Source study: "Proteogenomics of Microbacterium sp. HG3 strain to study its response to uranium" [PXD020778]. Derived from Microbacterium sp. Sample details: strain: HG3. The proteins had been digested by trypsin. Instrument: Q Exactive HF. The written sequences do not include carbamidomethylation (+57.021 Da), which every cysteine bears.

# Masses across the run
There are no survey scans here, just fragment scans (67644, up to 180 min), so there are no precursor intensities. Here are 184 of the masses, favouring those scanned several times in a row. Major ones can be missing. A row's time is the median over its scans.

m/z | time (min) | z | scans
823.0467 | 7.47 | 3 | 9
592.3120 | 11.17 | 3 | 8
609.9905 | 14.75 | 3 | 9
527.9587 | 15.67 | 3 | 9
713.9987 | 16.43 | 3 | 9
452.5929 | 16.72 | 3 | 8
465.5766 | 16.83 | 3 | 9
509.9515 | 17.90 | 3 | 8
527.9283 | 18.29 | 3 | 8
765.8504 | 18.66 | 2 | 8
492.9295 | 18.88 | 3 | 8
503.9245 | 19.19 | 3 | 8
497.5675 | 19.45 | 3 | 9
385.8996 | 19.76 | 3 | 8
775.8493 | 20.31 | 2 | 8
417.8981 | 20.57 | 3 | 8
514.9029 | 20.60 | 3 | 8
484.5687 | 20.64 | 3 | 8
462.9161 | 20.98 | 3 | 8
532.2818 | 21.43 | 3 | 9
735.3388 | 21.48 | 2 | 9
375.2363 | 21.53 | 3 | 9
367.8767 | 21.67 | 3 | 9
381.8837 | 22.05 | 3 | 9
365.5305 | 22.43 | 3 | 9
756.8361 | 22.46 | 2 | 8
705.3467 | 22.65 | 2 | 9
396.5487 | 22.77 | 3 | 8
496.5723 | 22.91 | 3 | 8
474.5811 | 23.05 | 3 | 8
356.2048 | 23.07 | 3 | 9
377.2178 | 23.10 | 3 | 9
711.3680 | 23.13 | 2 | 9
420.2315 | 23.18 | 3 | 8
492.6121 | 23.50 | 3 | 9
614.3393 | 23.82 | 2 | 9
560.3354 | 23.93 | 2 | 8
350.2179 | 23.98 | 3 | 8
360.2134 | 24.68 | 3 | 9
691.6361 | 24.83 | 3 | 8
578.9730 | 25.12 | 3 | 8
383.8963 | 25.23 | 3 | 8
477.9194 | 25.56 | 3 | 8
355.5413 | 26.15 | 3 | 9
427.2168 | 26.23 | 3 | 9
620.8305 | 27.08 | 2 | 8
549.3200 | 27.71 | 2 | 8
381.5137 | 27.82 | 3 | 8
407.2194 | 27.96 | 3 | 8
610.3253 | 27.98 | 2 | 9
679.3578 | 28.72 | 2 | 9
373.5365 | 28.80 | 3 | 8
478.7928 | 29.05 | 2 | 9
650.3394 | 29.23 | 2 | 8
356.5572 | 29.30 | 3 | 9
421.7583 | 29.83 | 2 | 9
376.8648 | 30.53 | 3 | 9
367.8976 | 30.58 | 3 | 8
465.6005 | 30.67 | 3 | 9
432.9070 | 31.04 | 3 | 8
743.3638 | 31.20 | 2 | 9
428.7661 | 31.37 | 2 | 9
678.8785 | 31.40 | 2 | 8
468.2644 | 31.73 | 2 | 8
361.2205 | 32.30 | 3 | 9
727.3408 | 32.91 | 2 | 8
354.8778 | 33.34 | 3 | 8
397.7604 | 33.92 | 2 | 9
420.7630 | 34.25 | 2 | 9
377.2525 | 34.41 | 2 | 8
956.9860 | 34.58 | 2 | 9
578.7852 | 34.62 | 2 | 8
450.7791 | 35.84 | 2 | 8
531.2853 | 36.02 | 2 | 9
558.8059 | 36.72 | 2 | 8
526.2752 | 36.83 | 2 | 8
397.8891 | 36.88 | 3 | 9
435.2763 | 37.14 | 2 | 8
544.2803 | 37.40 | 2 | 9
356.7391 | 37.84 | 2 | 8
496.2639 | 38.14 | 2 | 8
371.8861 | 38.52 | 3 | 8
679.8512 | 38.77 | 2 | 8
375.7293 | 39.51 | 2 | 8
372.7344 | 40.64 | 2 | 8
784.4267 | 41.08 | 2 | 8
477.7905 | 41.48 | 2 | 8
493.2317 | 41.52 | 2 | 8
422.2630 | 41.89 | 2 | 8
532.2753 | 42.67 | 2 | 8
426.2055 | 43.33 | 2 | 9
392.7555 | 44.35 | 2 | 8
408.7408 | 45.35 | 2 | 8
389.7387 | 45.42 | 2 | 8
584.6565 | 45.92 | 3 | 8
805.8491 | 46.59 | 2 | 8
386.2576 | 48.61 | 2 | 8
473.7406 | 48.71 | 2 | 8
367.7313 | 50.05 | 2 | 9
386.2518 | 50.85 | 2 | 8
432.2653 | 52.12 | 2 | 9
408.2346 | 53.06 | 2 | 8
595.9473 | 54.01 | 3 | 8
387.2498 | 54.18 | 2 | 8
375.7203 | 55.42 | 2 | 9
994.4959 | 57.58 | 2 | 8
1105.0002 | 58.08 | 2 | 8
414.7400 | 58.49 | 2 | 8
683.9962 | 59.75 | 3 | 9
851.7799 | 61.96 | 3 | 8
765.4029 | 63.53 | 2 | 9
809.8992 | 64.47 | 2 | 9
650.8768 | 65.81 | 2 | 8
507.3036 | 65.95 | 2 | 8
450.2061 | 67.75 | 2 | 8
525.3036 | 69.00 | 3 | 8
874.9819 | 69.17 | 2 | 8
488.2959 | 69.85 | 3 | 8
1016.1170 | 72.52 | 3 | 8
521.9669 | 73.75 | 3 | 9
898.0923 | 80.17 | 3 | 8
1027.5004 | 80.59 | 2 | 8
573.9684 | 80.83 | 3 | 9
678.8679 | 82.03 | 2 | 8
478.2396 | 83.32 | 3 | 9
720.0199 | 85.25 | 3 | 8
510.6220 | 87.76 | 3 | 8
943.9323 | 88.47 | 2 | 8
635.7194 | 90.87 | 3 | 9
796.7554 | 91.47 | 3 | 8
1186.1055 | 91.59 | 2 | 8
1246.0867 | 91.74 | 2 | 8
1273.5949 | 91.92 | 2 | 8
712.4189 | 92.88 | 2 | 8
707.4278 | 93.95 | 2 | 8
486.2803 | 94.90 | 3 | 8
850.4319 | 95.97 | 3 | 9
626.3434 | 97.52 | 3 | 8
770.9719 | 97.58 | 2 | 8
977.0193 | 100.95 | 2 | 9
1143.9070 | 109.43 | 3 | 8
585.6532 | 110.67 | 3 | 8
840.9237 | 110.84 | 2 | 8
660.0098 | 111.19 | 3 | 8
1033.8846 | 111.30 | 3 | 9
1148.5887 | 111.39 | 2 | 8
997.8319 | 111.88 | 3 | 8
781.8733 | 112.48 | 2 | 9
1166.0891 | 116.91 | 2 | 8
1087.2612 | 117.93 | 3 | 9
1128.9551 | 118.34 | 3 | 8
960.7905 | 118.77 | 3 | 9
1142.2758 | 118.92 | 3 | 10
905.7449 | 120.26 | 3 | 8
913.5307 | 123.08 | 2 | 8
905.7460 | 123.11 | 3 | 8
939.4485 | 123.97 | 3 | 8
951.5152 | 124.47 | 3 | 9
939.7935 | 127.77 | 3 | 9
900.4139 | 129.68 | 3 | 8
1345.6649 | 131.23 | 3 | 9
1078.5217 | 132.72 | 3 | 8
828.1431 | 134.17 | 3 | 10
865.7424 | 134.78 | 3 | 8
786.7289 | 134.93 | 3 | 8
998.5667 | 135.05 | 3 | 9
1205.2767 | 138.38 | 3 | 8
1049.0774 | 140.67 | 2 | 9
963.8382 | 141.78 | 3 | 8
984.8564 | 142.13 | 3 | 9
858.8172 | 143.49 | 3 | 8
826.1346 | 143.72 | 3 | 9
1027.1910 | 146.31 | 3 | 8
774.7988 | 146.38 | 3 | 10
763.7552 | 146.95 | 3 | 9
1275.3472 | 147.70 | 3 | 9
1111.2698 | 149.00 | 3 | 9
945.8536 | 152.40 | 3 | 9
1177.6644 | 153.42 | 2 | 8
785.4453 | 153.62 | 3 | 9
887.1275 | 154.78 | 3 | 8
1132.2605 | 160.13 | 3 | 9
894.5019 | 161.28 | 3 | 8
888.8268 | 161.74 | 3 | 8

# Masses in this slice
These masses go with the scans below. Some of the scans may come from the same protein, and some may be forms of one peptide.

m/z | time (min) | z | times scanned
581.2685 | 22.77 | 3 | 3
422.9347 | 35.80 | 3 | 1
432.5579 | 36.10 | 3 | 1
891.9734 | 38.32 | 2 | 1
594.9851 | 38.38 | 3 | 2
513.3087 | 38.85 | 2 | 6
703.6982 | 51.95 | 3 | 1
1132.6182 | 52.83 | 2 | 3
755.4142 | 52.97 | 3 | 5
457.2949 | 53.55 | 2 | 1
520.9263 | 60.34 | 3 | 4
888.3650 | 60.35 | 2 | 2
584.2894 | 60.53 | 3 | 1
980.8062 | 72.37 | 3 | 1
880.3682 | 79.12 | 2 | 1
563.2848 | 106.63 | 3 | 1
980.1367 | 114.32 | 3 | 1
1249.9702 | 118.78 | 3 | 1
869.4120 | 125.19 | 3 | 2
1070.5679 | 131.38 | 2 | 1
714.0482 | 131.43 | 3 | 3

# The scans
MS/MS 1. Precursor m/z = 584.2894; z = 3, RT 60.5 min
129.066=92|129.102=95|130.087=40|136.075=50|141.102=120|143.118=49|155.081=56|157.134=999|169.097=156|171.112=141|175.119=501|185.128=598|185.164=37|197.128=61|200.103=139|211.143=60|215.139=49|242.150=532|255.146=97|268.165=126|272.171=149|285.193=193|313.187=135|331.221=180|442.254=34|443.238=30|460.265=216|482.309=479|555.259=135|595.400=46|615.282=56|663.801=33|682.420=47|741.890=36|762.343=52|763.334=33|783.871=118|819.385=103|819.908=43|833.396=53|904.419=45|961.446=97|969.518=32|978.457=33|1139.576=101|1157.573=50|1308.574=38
Hits:
* LAGALTDMGAAFGDERR 99%
Peak assignments:
129.066=92 int AG|129.102=95 ?|130.087=40 ?|136.075=50 ?|141.102=120 ?|143.118=49 ?|155.081=56 ?|157.134=999 a(2)|169.097=156 ?|171.112=141 ?|175.119=501 y(1)|185.128=598 b(2)|185.164=37 ?|197.128=61 int LT-H2O|200.103=139 int AGA|211.143=60 ?|215.139=49 int LT|242.150=532 b(3)|255.146=97 ?|268.165=126 ?|272.171=149 ?|285.193=193 a(4)|313.187=135 b(4)|331.221=180 y(2)|442.254=34 y(3)-H2O|443.238=30 y(3)-NH3|460.265=216 y(3)|482.309=479 ?|555.259=135 y(10)++|595.400=46 ?|615.282=56 y(5)-NH3|663.801=33 ?|682.420=47 ?|741.890=36 ?|762.343=52 y(6)-NH3|763.334=33 ?|783.871=118 y(15)++|819.385=103 y(16)++|819.908=43 ?|833.396=53 y(7)-NH3|904.419=45 y(8)-NH3|961.446=97 y(9)-NH3|969.518=32 ?|978.457=33 ?|1139.576=101 ?|1157.573=50 ?|1308.574=38 y(12)-NH3

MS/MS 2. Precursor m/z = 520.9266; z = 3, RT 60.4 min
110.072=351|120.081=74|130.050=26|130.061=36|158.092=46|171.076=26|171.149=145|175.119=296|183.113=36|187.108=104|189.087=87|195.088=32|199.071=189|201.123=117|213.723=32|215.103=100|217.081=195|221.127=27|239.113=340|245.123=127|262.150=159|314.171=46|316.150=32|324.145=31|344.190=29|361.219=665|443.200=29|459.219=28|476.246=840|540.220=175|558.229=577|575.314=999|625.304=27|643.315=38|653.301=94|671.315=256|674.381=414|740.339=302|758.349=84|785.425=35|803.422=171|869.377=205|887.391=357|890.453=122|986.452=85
Hits:
* HTFGDISEVVDVSR 99%
From: Peptide chain release factor 2 (prfB, A0ACD4BA32, Microbacterium maritypicum)
Peak assignments:
110.072=351 immonium H|120.081=74 immonium F|130.050=26 ?|130.061=36 ?|158.092=46 y(1)-NH3|171.076=26 ?|171.149=145 ?|175.119=296 y(1)|183.113=36 int IS-H2O|187.108=104 int VS|189.087=87 int SE-CO|195.088=32 ?|199.071=189 int SE-H2O|201.123=117 int IS|213.723=32 ?|215.103=100 int VD|217.081=195 int SE|221.127=27 ?|239.113=340 b(2)|245.123=127 y(2)-NH3|262.150=159 y(2)|314.171=46 int VVD|316.150=32 int DIS|324.145=31 ?|344.190=29 y(3)-NH3|361.219=665 y(3)|443.200=29 b(4)|459.219=28 y(4)-NH3|476.246=840 y(4)|540.220=175 b(5)-H2O|558.229=577 b(5)|575.314=999 y(5)|625.304=27 ?|643.315=38 a(6)|653.301=94 b(6)-H2O|671.315=256 b(6)|674.381=414 y(6)|740.339=302 b(7)-H2O|758.349=84 b(7)|785.425=35 y(7)-H2O|803.422=171 y(7)|869.377=205 b(8)-H2O|887.391=357 b(8)|890.453=122 y(8)|986.452=85 b(9)

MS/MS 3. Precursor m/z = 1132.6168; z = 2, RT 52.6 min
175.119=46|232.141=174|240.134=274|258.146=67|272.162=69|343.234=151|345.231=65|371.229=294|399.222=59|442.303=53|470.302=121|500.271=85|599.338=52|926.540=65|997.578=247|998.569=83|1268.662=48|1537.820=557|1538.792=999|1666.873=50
Hits:
* VTGLVEKPAQEDAPSNLAVIGR 90%
From: UTP--glucose-1-phosphate uridylyltransferase (galU, A0AAD3X3Z9, Microbacterium maritypicum)
Peak assignments:
175.119=46 y(1)|232.141=174 y(2)|240.134=274 b(3)-H2O|258.146=67 b(3)|272.162=69 int TGL|343.234=151 a(4)|345.231=65 y(3)|371.229=294 b(4)|399.222=59 int GLVE|442.303=53 a(5)|470.302=121 b(5)|500.271=85 ?|599.338=52 b(6)|926.540=65 y(9)|997.578=247 y(10)|998.569=83 ?|1268.662=48 ?|1537.820=557 y(15)|1538.792=999 ?|1666.873=50 ?

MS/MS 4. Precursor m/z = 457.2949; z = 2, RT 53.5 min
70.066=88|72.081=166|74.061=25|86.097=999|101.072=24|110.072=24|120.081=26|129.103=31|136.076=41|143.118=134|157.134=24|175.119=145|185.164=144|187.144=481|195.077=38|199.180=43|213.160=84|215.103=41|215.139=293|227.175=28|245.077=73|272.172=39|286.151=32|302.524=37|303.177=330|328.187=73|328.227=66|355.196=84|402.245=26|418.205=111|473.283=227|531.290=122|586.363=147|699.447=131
Hits:
* TLLIAVAGR 99%
Peak assignments:
70.066=88 ?|72.081=166 immonium V|74.061=25 a(1)|86.097=999 immonium L/I|101.072=24 ?|110.072=24 ?|120.081=26 ?|129.103=31 ?|136.076=41 ?|143.118=134 ?|157.134=24 ?|175.119=145 y(1)|185.164=144 ?|187.144=481 a(2)|195.077=38 ?|199.180=43 int LL-CO|213.160=84 ?|215.103=41 ?|215.139=293 b(2)|227.175=28 int LL|245.077=73 ?|272.172=39 ?|286.151=32 y(3)-NH3|302.524=37 ?|303.177=330 y(3)|328.187=73 ?|328.227=66 b(3)|355.196=84 ?|402.245=26 y(4)|418.205=111 ?|473.283=227 y(5)|531.290=122 ?|586.363=147 y(6)|699.447=131 y(7)

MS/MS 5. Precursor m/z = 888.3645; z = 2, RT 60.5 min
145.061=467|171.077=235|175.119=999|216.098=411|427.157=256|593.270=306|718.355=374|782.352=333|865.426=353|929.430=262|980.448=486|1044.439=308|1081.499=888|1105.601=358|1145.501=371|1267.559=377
Hits:
* SGAGGDDATDFAEM[+15.9949]LM[+15.9949]R 90%
From: Peptide chain release factor 2 (prfB, A0ACD4BA32, Microbacterium maritypicum)
Peak assignments:
145.061=467 b(2)|171.077=235 ?|175.119=999 y(1)|216.098=411 b(3)|427.157=256 b(6)-H2O|593.270=306 ?|718.355=374 y(6)-CH4SO|782.352=333 y(6)|865.426=353 y(7)-CH4SO|929.430=262 y(7)|980.448=486 y(8)-CH4SO|1044.439=308 y(8)|1081.499=888 y(9)-CH4SO|1105.601=358 ?|1145.501=371 y(9)|1267.559=377 y(11)-CH4SO

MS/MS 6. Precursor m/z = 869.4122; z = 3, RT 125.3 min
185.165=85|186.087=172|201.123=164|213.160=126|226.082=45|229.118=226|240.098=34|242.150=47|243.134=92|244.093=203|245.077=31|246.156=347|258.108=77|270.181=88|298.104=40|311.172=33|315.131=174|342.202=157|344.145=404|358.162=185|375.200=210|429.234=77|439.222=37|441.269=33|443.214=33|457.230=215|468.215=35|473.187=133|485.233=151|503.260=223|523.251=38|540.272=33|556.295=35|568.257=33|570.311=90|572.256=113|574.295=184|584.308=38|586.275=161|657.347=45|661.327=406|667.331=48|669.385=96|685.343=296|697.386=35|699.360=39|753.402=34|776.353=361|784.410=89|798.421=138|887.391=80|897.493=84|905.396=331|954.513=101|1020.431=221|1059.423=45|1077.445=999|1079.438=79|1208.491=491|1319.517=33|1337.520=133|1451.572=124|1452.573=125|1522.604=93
Hits:
* LDDLEVLIGLANEMGDEDSAQEAR at M+3 99%
From: Peptide chain release factor 2 (prfB, A0ACD4BA32, Microbacterium maritypicum)
Peak assignments:
185.165=85 int VL-CO|186.087=172 int AN|201.123=164 a(2)|213.160=126 int VL|226.082=45 int NE-H2O|229.118=226 b(2)|240.098=34 int QE-H2O|242.150=47 int GLA|243.134=92 int LE|244.093=203 int NE|245.077=31 int DE|246.156=347 y(2)|258.108=77 int QE|270.181=88 ?|298.104=40 ?|311.172=33 ?|315.131=174 int ANE|342.202=157 int LEV|344.145=404 b(3)|358.162=185 int DLE|375.200=210 y(3)|429.234=77 a(4)|439.222=37 b(4)-H2O|441.269=33 ?|443.214=33 ?|457.230=215 b(4)|468.215=35 ?|473.187=133 int DDLE|485.233=151 ?|503.260=223 y(4)|523.251=38 ?|540.272=33 ?|556.295=35 ?|568.257=33 b(5)-H2O|570.311=90 ?|572.256=113 ?|574.295=184 y(5)|584.308=38 ?|586.275=161 b(5)|657.347=45 a(6)|661.327=406 y(6)|667.331=48 b(6)-H2O|669.385=96 ?|685.343=296 b(6)|697.386=35 ?|699.360=39 ?|753.402=34 ?|776.353=361 y(7)|784.410=89 ?|798.421=138 b(7)|887.391=80 y(8)-H2O|897.493=84 ?|905.396=331 y(8)|954.513=101 ?|1020.431=221 y(9)|1059.423=45 y(10)-H2O|1077.445=999 y(10)|1079.438=79 ?|1208.491=491 y(11)|1319.517=33 y(12)-H2O|1337.520=133 y(12)|1451.572=124 y(13)|1452.573=125 y(13) 13C|1522.604=93 y(14)

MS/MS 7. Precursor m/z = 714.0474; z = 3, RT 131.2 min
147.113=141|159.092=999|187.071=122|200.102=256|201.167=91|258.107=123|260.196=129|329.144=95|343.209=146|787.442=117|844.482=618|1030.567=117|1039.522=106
Hits:
* AAGADIVAIAADAWGEADLVIK 90%
Peak assignments:
147.113=141 y(1)|159.092=999 immonium W|187.071=122 int AD|200.102=256 b(3)|201.167=91 ?|258.107=123 int AAD|260.196=129 y(2)|329.144=95 int AADA|343.209=146 ?|787.442=117 y(7)|844.482=618 y(8)|1030.567=117 y(9)|1039.522=106 b(12)

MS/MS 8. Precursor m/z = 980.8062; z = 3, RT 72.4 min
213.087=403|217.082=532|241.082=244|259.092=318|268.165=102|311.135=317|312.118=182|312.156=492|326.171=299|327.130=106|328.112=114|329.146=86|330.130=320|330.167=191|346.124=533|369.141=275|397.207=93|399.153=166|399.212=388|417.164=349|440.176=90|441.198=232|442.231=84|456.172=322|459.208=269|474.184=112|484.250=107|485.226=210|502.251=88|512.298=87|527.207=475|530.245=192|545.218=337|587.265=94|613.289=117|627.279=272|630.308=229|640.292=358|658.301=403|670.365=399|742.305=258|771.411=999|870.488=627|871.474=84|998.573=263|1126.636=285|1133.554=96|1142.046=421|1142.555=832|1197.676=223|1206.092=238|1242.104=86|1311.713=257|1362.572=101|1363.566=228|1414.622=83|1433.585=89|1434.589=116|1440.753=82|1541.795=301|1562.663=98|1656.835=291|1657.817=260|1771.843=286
Hits:
* LSEEAGAPDLWDDTENAQKVTSALSHR 99%
From: Peptide chain release factor 2 (prfB, A0ACD4BA32, Microbacterium maritypicum)
Peak assignments:
213.087=403 int PD|217.082=532 int SE|241.082=244 int EE-H2O|259.092=318 int EE|268.165=102 ?|311.135=317 ?|312.118=182 int EEA-H2O|312.156=492 b(3)-H2O|326.171=299 int PDL|327.130=106 ?|328.112=114 int SEE-H2O|329.146=86 int EAGA|330.130=320 int EEA|330.167=191 b(3)|346.124=533 int SEE|369.141=275 ?|397.207=93 int APDL|399.153=166 ?|399.212=388 y(3)|417.164=349 int SEEA|440.176=90 ?|441.198=232 b(4)-H2O|442.231=84 ?|456.172=322 ?|459.208=269 b(4)|474.184=112 ?|484.250=107 ?|485.226=210 ?|502.251=88 a(5)|512.298=87 y(4)|527.207=475 ?|530.245=192 b(5)|545.218=337 ?|587.265=94 b(6)|613.289=117 ?|627.279=272 int PDLWD|630.308=229 a(7)|640.292=358 b(7)-H2O|658.301=403 b(7)|670.365=399 y(6)|742.305=258 int PDLWDD|771.411=999 y(7)|870.488=627 y(8)|871.474=84 ?|998.573=263 y(9)|1126.636=285 y(10)|1133.554=96 y(20)-NH3++|1142.046=421 y(20)++|1142.555=832 y(20)++ 13C|1197.676=223 y(11)|1206.092=238 y(22)++|1242.104=86 ?|1311.713=257 y(12)|1362.572=101 ?|1363.566=228 ?|1414.622=83 ?|1433.585=89 ?|1434.589=116 ?|1440.753=82 y(13)|1541.795=301 y(14)|1562.663=98 ?|1656.835=291 y(15)|1657.817=260 ?|1771.843=286 y(16)

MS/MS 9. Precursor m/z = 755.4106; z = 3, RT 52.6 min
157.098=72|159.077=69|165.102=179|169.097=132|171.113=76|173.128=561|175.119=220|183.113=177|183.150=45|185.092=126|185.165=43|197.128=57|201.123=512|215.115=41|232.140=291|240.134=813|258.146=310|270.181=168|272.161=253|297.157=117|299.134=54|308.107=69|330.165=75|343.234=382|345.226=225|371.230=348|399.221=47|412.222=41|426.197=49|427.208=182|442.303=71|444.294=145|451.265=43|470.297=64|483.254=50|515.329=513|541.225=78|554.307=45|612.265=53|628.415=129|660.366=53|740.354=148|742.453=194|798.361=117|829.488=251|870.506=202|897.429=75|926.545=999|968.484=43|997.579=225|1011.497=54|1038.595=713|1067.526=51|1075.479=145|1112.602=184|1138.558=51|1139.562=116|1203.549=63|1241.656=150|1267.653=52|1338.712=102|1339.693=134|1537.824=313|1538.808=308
The same neutral mass as scan 3, at another charge and at about the same time. Shared peaks include scan 3's b(3), b(4), b(5), y(1), y(2), y(3), y(9) and y(10).
Hits:
* VTGLVEKPAQEDAPSNLAVIGR 99%
From: UTP--glucose-1-phosphate uridylyltransferase (galU, A0AAD3X3Z9, Microbacterium maritypicum)
Peak assignments:
157.098=72 int PS-CO|159.077=69 int TG|165.102=179 ?|169.097=132 int PA|171.113=76 int GL|173.128=561 a(2)|175.119=220 y(1)|183.113=177 b(2)-H2O|183.150=45 ?|185.092=126 int PS|185.165=43 ?|197.128=57 ?|201.123=512 b(2)|215.115=41 y(2)-NH3|232.140=291 y(2)|240.134=813 b(3)-H2O|258.146=310 b(3)|270.181=168 int GLV|272.161=253 int TGL|297.157=117 int PAQ|299.134=54 int PSN|308.107=69 ?|330.165=75 ?|343.234=382 a(4)|345.226=225 y(3)|371.230=348 b(4)|399.221=47 int GLVE|412.222=41 int PSNL|426.197=49 int PAQE|427.208=182 ?|442.303=71 a(5)|444.294=145 y(4)|451.265=43 ?|470.297=64 b(5)|483.254=50 int PSNLA|515.329=513 y(5)|541.225=78 int PAQED|554.307=45 ?|612.265=53 int PAQEDA|628.415=129 y(6)|660.366=53 ?|740.354=148 ?|742.453=194 y(7)|798.361=117 ?|829.488=251 y(8)|870.506=202 ?|897.429=75 ?|926.545=999 y(9)|968.484=43 ?|997.579=225 y(10)|1011.497=54 ?|1038.595=713 ?|1067.526=51 ?|1075.479=145 ?|1112.602=184 y(11)|1138.558=51 ?|1139.562=116 ?|1203.549=63 ?|1241.656=150 y(12)|1267.653=52 b(12)|1338.712=102 b(13)|1339.693=134 ?|1537.824=313 ?|1538.808=308 ?
Probably co-isolated: HFAAPSETGGDGTPAPIIEVSGR, 3+, precursor 756.04. Ions: 427.208 -> b(4); 660.366 -> y(6); 870.506 -> y(8); 1038.595 -> y(10)

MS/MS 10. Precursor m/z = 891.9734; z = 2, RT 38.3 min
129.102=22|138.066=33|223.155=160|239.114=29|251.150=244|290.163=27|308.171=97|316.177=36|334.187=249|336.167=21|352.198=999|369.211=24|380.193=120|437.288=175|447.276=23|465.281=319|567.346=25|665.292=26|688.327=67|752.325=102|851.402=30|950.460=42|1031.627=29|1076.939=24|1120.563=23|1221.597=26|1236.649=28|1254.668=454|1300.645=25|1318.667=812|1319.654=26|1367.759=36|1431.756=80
Hits:
* LTHLPTGIVVSM[+15.9949]QNEK 60%
* ITHLPTGIVVSM[+15.9949]QNEK 20%
* ITHLPTGLVVSM[+15.9949]QNEK 10%
* ITHIPTGLVVSM[+15.9949]QNEK 10%
These differ only by I and L, which have the same mass.
From: Peptide chain release factor 2 (prfB, A0ACD4BA32, Microbacterium maritypicum)
Peak assignments under the best match:
129.102=22 y(1)-H2O|138.066=33 ?|223.155=160 int HL-CO|239.114=29 int TH|251.150=244 int HL|290.163=27 ?|308.171=97 ?|316.177=36 ?|334.187=249 b(3)-H2O|336.167=21 ?|352.198=999 b(3)|369.211=24 int LPTG|380.193=120 ?|437.288=175 a(4)|447.276=23 b(4)-H2O|465.281=319 b(4)|567.346=25 int PTGIVV|665.292=26 y(5)|688.327=67 y(6)-CH4SO|752.325=102 y(6)|851.402=30 ?|950.460=42 y(8)|1031.627=29 b(10)|1076.939=24 ?|1120.563=23 y(10)|1221.597=26 ?|1236.649=28 ?|1254.668=454 y(12)-CH4SO|1300.645=25 y(12)-H2O|1318.667=812 y(12)|1319.654=26 ?|1367.759=36 y(13)-CH4SO|1431.756=80 y(13)

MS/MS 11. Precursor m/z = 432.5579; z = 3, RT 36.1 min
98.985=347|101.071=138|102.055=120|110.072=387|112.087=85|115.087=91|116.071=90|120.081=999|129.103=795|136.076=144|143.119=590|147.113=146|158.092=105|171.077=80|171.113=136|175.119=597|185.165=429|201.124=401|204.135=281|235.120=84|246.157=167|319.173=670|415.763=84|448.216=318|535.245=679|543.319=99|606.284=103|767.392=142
Hits:
* DLKVSFASESGR 99%
Peak assignments:
98.985=347 ?|101.071=138 ?|102.055=120 immonium E|110.072=387 ?|112.087=85 immonium R-NH3|115.087=91 ?|116.071=90 ?|120.081=999 immonium F|129.103=795 ?|136.076=144 ?|143.119=590 ?|147.113=146 ?|158.092=105 y(1)-NH3|171.077=80 ?|171.113=136 ?|175.119=597 y(1)|185.165=429 ?|201.124=401 a(2)|204.135=281 ?|235.120=84 ?|246.157=167 ?|319.173=670 y(3)|415.763=84 ?|448.216=318 y(4)|535.245=679 y(5)|543.319=99 b(5)|606.284=103 y(6)|767.392=142 ?

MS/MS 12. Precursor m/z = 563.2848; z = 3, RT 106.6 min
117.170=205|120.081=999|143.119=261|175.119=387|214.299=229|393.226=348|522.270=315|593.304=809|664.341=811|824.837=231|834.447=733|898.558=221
Hits:
* FGMTMATLGLAAEFAR at M+1 90%
Peak assignments:
117.170=205 ?|120.081=999 immonium F|143.119=261 ?|175.119=387 y(1)|214.299=229 ?|393.226=348 y(3)|522.270=315 y(4)|593.304=809 y(5)|664.341=811 y(6)|824.837=231 ?|834.447=733 y(8)|898.558=221 ?

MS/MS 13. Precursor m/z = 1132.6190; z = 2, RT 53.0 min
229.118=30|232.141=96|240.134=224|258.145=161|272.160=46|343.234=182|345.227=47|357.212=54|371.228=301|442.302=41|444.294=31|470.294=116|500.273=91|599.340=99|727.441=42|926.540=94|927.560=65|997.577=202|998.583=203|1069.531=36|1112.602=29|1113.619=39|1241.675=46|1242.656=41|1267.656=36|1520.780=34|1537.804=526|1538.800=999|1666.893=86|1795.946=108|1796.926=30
The same precursor as scan 3 and at about the same time. The peaks in common include that scan's b(4), b(5), b(6), y(2), y(3), y(9), y(10) and y(15).
Hits:
* VTGLVEKPAQEDAPSNLAVIGR 99%
From: UTP--glucose-1-phosphate uridylyltransferase (galU, A0AAD3X3Z9, Microbacterium maritypicum)
Peak assignments:
229.118=30 int VE|232.141=96 y(2)|240.134=224 b(3)-H2O|258.145=161 b(3)|272.160=46 int TGL|343.234=182 a(4)|345.227=47 y(3)|357.212=54 int VEK|371.228=301 b(4)|442.302=41 a(5)|444.294=31 y(4)|470.294=116 b(5)|500.273=91 ?|599.340=99 b(6)|727.441=42 b(7)|926.540=94 y(9)|927.560=65 ?|997.577=202 y(10)|998.583=203 y(10) 13C|1069.531=36 ?|1112.602=29 y(11)|1113.619=39 ?|1241.675=46 ?|1242.656=41 ?|1267.656=36 b(12)|1520.780=34 y(15)-NH3|1537.804=526 y(15)|1538.800=999 ?|1666.893=86 ?|1795.946=108 ?|1796.926=30 ?

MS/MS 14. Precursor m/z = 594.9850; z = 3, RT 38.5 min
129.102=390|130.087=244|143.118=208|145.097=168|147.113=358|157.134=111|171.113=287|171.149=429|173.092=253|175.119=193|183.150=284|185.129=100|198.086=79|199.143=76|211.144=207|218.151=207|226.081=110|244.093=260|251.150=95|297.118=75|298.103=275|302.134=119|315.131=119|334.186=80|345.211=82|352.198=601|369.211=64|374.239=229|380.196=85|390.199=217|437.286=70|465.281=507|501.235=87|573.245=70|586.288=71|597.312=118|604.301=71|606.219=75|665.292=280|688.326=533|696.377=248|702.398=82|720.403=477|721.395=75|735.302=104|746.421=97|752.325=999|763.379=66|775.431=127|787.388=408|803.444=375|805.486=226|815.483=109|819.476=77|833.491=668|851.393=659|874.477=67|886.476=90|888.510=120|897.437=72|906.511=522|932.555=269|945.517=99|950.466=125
Hits:
* LTHLPTGIVVSM[+15.9949]QNEK 60%
* ITHLPTGIVVSM[+15.9949]QNEK 20%
* ITHLPTGLVVSM[+15.9949]QNEK 10%
* ITHIPTGLVVSM[+15.9949]QNEK 10%
These differ only by I and L, which have the same mass.
From: Peptide chain release factor 2 (prfB, A0ACD4BA32, Microbacterium maritypicum)
Peak assignments under the best match:
129.102=390 y(1)-H2O|130.087=244 y(1)-NH3|143.118=208 int GI-CO|145.097=168 ?|147.113=358 y(1)|157.134=111 ?|171.113=287 int GI|171.149=429 int VV-CO|173.092=253 ?|175.119=193 ?|183.150=284 int LP-CO|185.129=100 ?|198.086=79 ?|199.143=76 int VV|211.144=207 int LP|218.151=207 ?|226.081=110 ?|244.093=260 ?|251.150=95 int HL|297.118=75 ?|298.103=275 ?|302.134=119 ?|315.131=119 ?|334.186=80 b(3)-H2O|345.211=82 ?|352.198=601 b(3)|369.211=64 int LPTG|374.239=229 ?|380.196=85 ?|390.199=217 y(3)|437.286=70 a(4)|465.281=507 b(4)|501.235=87 y(4)-NH3|573.245=70 ?|586.288=71 ?|597.312=118 ?|604.301=71 ?|606.219=75 ?|665.292=280 y(5)|688.326=533 y(6)-CH4SO|696.377=248 ?|702.398=82 b(7)-H2O|720.403=477 b(7)|721.395=75 ?|735.302=104 y(6)-NH3|746.421=97 ?|752.325=999 y(6)|763.379=66 ?|775.431=127 ?|787.388=408 ?|803.444=375 ?|805.486=226 ?|815.483=109 b(8)-H2O|819.476=77 ?|833.491=668 b(8)|851.393=659 y(7)|874.477=67 ?|886.476=90 ?|888.510=120 ?|897.437=72 ?|906.511=522 ?|932.555=269 b(9)|945.517=99 ?|950.466=125 y(8)
Probably co-isolated: QDAAGSWVGVAK, 2+, precursor 594.80. Ions: 218.151 -> y(2); 244.093 -> b(2); 315.131 -> b(3); 374.239 -> y(4); 746.421 -> y(7); 803.444 -> y(8); 874.477 -> y(9); 945.517 -> y(10)

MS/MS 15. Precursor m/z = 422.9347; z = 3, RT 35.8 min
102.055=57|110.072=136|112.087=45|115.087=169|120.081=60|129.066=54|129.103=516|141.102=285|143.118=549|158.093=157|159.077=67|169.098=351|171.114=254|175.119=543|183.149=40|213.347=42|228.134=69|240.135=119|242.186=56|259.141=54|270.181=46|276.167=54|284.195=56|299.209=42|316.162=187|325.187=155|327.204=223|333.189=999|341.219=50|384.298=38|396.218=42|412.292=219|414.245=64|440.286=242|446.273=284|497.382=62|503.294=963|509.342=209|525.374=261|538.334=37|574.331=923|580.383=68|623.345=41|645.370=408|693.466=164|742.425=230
Hits:
* IKAVIPAAGLGTR 98%
From: UTP--glucose-1-phosphate uridylyltransferase (galU, A0AAD3X3Z9, Microbacterium maritypicum)
Peak assignments:
102.055=57 ?|110.072=136 ?|112.087=45 immonium R-NH3|115.087=169 ?|120.081=60 ?|129.066=54 int AG|129.103=516 ?|141.102=285 int PA-CO|143.118=549 int AV-CO|158.093=157 y(1)-NH3|159.077=67 int GT|169.098=351 int PA|171.114=254 int AV|175.119=543 y(1)|183.149=40 ?|213.347=42 ?|228.134=69 int GLG|240.135=119 int PAA|242.186=56 b(2)|259.141=54 y(2)-NH3|270.181=46 ?|276.167=54 y(2)|284.195=56 int AVI|299.209=42 int KAV|316.162=187 y(3)-NH3|325.187=155 ?|327.204=223 ?|333.189=999 y(3)|341.219=50 ?|384.298=38 a(4)|396.218=42 ?|412.292=219 b(4)|414.245=64 ?|440.286=242 ?|446.273=284 y(4)|497.382=62 a(5)|503.294=963 y(5)|509.342=209 ?|525.374=261 b(5)|538.334=37 b(12)-NH3++|574.331=923 y(6)|580.383=68 ?|623.345=41 ?|645.370=408 y(7)|693.466=164 b(7)|742.425=230 y(8)

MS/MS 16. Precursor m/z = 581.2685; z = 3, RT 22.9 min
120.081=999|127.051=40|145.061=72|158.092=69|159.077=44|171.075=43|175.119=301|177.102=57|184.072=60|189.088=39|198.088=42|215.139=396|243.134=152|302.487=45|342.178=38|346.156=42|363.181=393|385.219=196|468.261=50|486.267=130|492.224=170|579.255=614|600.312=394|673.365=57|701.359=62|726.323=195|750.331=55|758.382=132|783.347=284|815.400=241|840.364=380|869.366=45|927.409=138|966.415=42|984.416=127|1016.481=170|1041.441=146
Hits:
* RLDTNTGGSGGFSEGMR 99%
Peak assignments:
120.081=999 immonium F|127.051=40 int GS-H2O|145.061=72 int GS|158.092=69 y(1)-NH3|159.077=44 int TG|171.075=43 ?|175.119=301 y(1)|177.102=57 ?|184.072=60 ?|189.088=39 ?|198.088=42 ?|215.139=396 ?|243.134=152 ?|302.487=45 ?|342.178=38 b(6)-H2O++|346.156=42 y(3)-NH3|363.181=393 y(3)|385.219=196 b(3)|468.261=50 b(4)-H2O|486.267=130 b(4)|492.224=170 y(4)|579.255=614 y(5)|600.312=394 b(5)|673.365=57 a(6)|701.359=62 b(6)|726.323=195 y(6)|750.331=55 ?|758.382=132 b(7)|783.347=284 y(7)|815.400=241 b(8)|840.364=380 y(8)|869.366=45 ?|927.409=138 y(9)|966.415=42 y(10)-H2O|984.416=127 y(10)|1016.481=170 b(11)|1041.441=146 y(11)

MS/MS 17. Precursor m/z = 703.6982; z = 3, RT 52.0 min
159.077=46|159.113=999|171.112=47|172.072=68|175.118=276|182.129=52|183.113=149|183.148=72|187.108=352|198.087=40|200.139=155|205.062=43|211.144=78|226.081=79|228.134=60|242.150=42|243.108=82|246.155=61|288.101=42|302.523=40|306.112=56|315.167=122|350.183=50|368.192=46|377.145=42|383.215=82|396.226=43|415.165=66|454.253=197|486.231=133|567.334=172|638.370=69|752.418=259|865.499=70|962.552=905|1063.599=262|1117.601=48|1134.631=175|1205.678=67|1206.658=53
Hits:
* SVQNGIGTM[+15.9949]AATPLNAIAHAR 99%
Peak assignments:
159.077=46 int GT|159.113=999 a(2)|171.112=47 int GI|172.072=68 int NG|175.118=276 y(1)|182.129=52 ?|183.113=149 ?|183.148=72 int PL-CO|187.108=352 b(2)|198.087=40 ?|200.139=155 int VQ-CO|205.062=43 ?|211.144=78 int PL|226.081=79 ?|228.134=60 int VQ|242.150=42 ?|243.108=82 int QN|246.155=61 y(2)|288.101=42 int GTM[+15.9949]-H2O|302.523=40 ?|306.112=56 int GTM[+15.9949]|315.167=122 b(3)|350.183=50 ?|368.192=46 y(7)-NH3++|377.145=42 ?|383.215=82 y(3)|396.226=43 int PLNA|415.165=66 ?|454.253=197 y(4)|486.231=133 b(5)|567.334=172 y(5)|638.370=69 y(6)|752.418=259 y(7)|865.499=70 y(8)|962.552=905 y(9)|1063.599=262 y(10)|1117.601=48 y(11)-NH3|1134.631=175 y(11)|1205.678=67 y(12)|1206.658=53 ?

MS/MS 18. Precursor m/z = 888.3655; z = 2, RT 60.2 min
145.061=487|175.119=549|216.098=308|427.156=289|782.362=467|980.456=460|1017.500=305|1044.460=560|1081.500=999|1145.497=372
Same precursor as scan 5 and at about the same time. The peaks in common include scan 5's b(2), b(3), y(1), y(6), y(8) and y(9).
Hits:
* SGAGGDDATDFAEM[+15.9949]LM[+15.9949]R 90%
From: Peptide chain release factor 2 (prfB, A0ACD4BA32, Microbacterium maritypicum)
Peak assignments:
145.061=487 b(2)|175.119=549 y(1)|216.098=308 b(3)|427.156=289 b(6)-H2O|782.362=467 y(6)|980.456=460 y(8)-CH4SO|1017.500=305 ?|1044.460=560 y(8)|1081.500=999 y(9)-CH4SO|1145.497=372 y(9)

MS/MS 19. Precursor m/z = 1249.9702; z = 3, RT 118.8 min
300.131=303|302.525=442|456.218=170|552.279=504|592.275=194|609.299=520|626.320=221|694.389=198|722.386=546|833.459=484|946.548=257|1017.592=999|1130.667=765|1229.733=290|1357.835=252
Hits:
* IGVNNAGIGGASAPTAEYEDEAWDKVIAINLNAVFR at M+2 60%
* anything else 40%
Peak assignments:
300.131=303 int NNA|302.525=442 ?|456.218=170 ?|552.279=504 b(6)-NH3|592.275=194 ?|609.299=520 b(7)-NH3|626.320=221 b(7)|694.389=198 ?|722.386=546 b(8)-NH3|833.459=484 y(7)|946.548=257 y(8)|1017.592=999 y(9)|1130.667=765 y(10)|1229.733=290 y(11)|1357.835=252 y(12)

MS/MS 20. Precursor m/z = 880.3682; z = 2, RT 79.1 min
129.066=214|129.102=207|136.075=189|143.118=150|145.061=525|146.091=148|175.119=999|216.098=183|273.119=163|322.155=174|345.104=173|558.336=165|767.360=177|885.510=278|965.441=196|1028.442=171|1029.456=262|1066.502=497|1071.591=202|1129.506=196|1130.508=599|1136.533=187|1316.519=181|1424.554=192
Relative to scan 5, this peptide measures about 15.99 Da lighter. The peaks in common include scan 5's b(2), b(3) and y(1). Moved by the same mass: that scan's y(9) to 1129.506.
Hits:
* SGAGGDDATDFAEMLM[+15.9949]R 65%
* SGAGGDDATDFAEM[+15.9949]LMR 25%
Positional isomers that this scan does not fully resolve.
From: Peptide chain release factor 2 (prfB, A0ACD4BA32, Microbacterium maritypicum)
Peak assignments under the best match:
129.066=214 ?|129.102=207 ?|136.075=189 ?|143.118=150 ?|145.061=525 b(2)|146.091=148 ?|175.119=999 y(1)|216.098=183 b(3)|273.119=163 b(4)|322.155=174 y(2)|345.104=173 int GGDD|558.336=165 ?|767.360=177 ?|885.510=278 ?|965.441=196 ?|1028.442=171 ?|1029.456=262 ?|1066.502=497 ?|1071.591=202 ?|1129.506=196 y(9)|1130.508=599 ?|1136.533=187 y(10)-CH4SO|1316.519=181 ?|1424.554=192 ?

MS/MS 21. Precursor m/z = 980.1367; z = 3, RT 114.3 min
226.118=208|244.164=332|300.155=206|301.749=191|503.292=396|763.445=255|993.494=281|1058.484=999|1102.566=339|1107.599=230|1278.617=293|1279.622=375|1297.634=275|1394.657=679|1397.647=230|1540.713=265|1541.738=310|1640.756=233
Hits:
* DLRTGQESGNPAAVFDGDLDDFISAGIR at M+2 75%
* DLRTGQESGN[+0.9840]PAAVFDGDLDDFISAGIR at M+1 10%
* anything else 15%
Deamidation and a 13C precursor both add about 1 Da.
From: Peptide chain release factor 2 (prfB, A0ACD4BA32, Microbacterium maritypicum)
Peak assignments under the best match:
226.118=208 ?|244.164=332 ?|300.155=206 ?|301.749=191 ?|503.292=396 y(5)|763.445=255 y(7)|993.494=281 y(9)|1058.484=999 b(10)|1102.566=339 ?|1107.599=230 ?|1278.617=293 y(12)|1279.622=375 y(12) 13C|1297.634=275 ?|1394.657=679 ?|1397.647=230 ?|1540.713=265 y(14)|1541.738=310 ?|1640.756=233 b(16)-H2O

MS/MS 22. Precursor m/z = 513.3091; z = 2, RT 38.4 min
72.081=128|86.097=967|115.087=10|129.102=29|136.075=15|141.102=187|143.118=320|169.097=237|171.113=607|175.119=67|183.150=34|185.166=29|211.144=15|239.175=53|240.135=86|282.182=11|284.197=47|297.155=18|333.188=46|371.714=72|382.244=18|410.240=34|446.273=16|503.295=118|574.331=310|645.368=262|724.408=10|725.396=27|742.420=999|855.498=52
Relative to scan 15, the neutral mass is about 241.18 Da lighter. The peaks in common include that scan's y(1), y(3), y(4), y(5), y(6), y(7) and y(8). Moved by the same mass: that scan's b(4) to 171.113 (b(2) here), b(5) to 284.197 (b(3) here).
Hits:
* AVIPAAGLGTR 99%
From: UTP--glucose-1-phosphate uridylyltransferase (galU, A0AAD3X3Z9, Microbacterium maritypicum)
Peak assignments:
72.081=128 immonium V|86.097=967 immonium L/I|115.087=10 ?|129.102=29 ?|136.075=15 ?|141.102=187 int PA-CO|143.118=320 a(2)|169.097=237 int PA|171.113=607 b(2)|175.119=67 y(1)|183.150=34 int IP-CO|185.166=29 ?|211.144=15 int IP|239.175=53 ?|240.135=86 int PAA|282.182=11 int IPA|284.197=47 b(3)|297.155=18 int PAAG|333.188=46 y(3)|371.714=72 y(8)++|382.244=18 ?|410.240=34 int PAAGL|446.273=16 y(4)|503.295=118 y(5)|574.331=310 y(6)|645.368=262 y(7)|724.408=10 y(8)-H2O|725.396=27 y(8)-NH3|742.420=999 y(8)|855.498=52 y(9)

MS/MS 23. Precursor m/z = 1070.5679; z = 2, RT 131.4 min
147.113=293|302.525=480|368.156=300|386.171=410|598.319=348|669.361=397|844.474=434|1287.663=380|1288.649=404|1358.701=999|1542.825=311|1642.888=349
Hits:
* AAGADIVAIAADAWGEADLVIK 90%
Peak assignments:
147.113=293 y(1)|302.525=480 ?|368.156=300 b(5)-H2O|386.171=410 b(5)|598.319=348 b(7)|669.361=397 b(8)|844.474=434 y(8)|1287.663=380 y(12)|1288.649=404 ?|1358.701=999 y(13)|1542.825=311 y(15)|1642.888=349 ?

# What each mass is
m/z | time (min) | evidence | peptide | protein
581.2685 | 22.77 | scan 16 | RLDTNTGGSGGFSEGMR | -
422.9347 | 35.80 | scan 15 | IKAVIPAAGLGTR | galU
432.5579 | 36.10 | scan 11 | DLKVSFASESGR | -
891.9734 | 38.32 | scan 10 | LTHLPTGIVVSM[+15.9949]QNEK (I or L uncertain) | prfB
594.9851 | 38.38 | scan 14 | LTHLPTGIVVSM[+15.9949]QNEK (I or L uncertain) | prfB
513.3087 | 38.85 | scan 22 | AVIPAAGLGTR | galU
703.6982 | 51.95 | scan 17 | SVQNGIGTM[+15.9949]AATPLNAIAHAR | -
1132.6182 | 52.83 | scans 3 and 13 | VTGLVEKPAQEDAPSNLAVIGR | galU
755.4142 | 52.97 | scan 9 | VTGLVEKPAQEDAPSNLAVIGR | galU
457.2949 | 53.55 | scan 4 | TLLIAVAGR | -
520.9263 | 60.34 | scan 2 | HTFGDISEVVDVSR | prfB
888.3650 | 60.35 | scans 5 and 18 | SGAGGDDATDFAEM[+15.9949]LM[+15.9949]R | prfB
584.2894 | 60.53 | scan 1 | LAGALTDMGAAFGDERR | -
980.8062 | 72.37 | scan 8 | LSEEAGAPDLWDDTENAQKVTSALSHR | prfB
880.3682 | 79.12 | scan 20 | SGAGGDDATDFAEMLM[+15.9949]R (site uncertain) | prfB
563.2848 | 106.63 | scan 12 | FGMTMATLGLAAEFAR at M+1 | -
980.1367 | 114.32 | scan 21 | DLRTGQESGNPAAVFDGDLDDFISAGIR at M+2 (uncertain) | prfB
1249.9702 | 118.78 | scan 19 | IGVNNAGIGGASAPTAEYEDEAWDKVIAINLNAVFR at M+2 (uncertain) | -
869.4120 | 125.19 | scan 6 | LDDLEVLIGLANEMGDEDSAQEAR at M+3 | prfB
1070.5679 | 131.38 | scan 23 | AAGADIVAIAADAWGEADLVIK | -
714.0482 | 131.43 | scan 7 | AAGADIVAIAADAWGEADLVIK | -

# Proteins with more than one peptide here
- Scans 2, 5, 6, 8, 10, 14, 18, 20 and 21: 6 peptides of Peptide chain release factor 2 (prfB, A0ACD4BA32, Microbacterium maritypicum). These scans cover residues 15-28, 36-62, 76-99, 133-149, 262-277 and 334-361 of its 369 residues.
- Scans 3, 9, 13, 15 and 22: 3 peptides of UTP--glucose-1-phosphate uridylyltransferase (galU, A0AAD3X3Z9, Microbacterium maritypicum). These scans cover residues 6-18 and 187-208 of its 295 residues.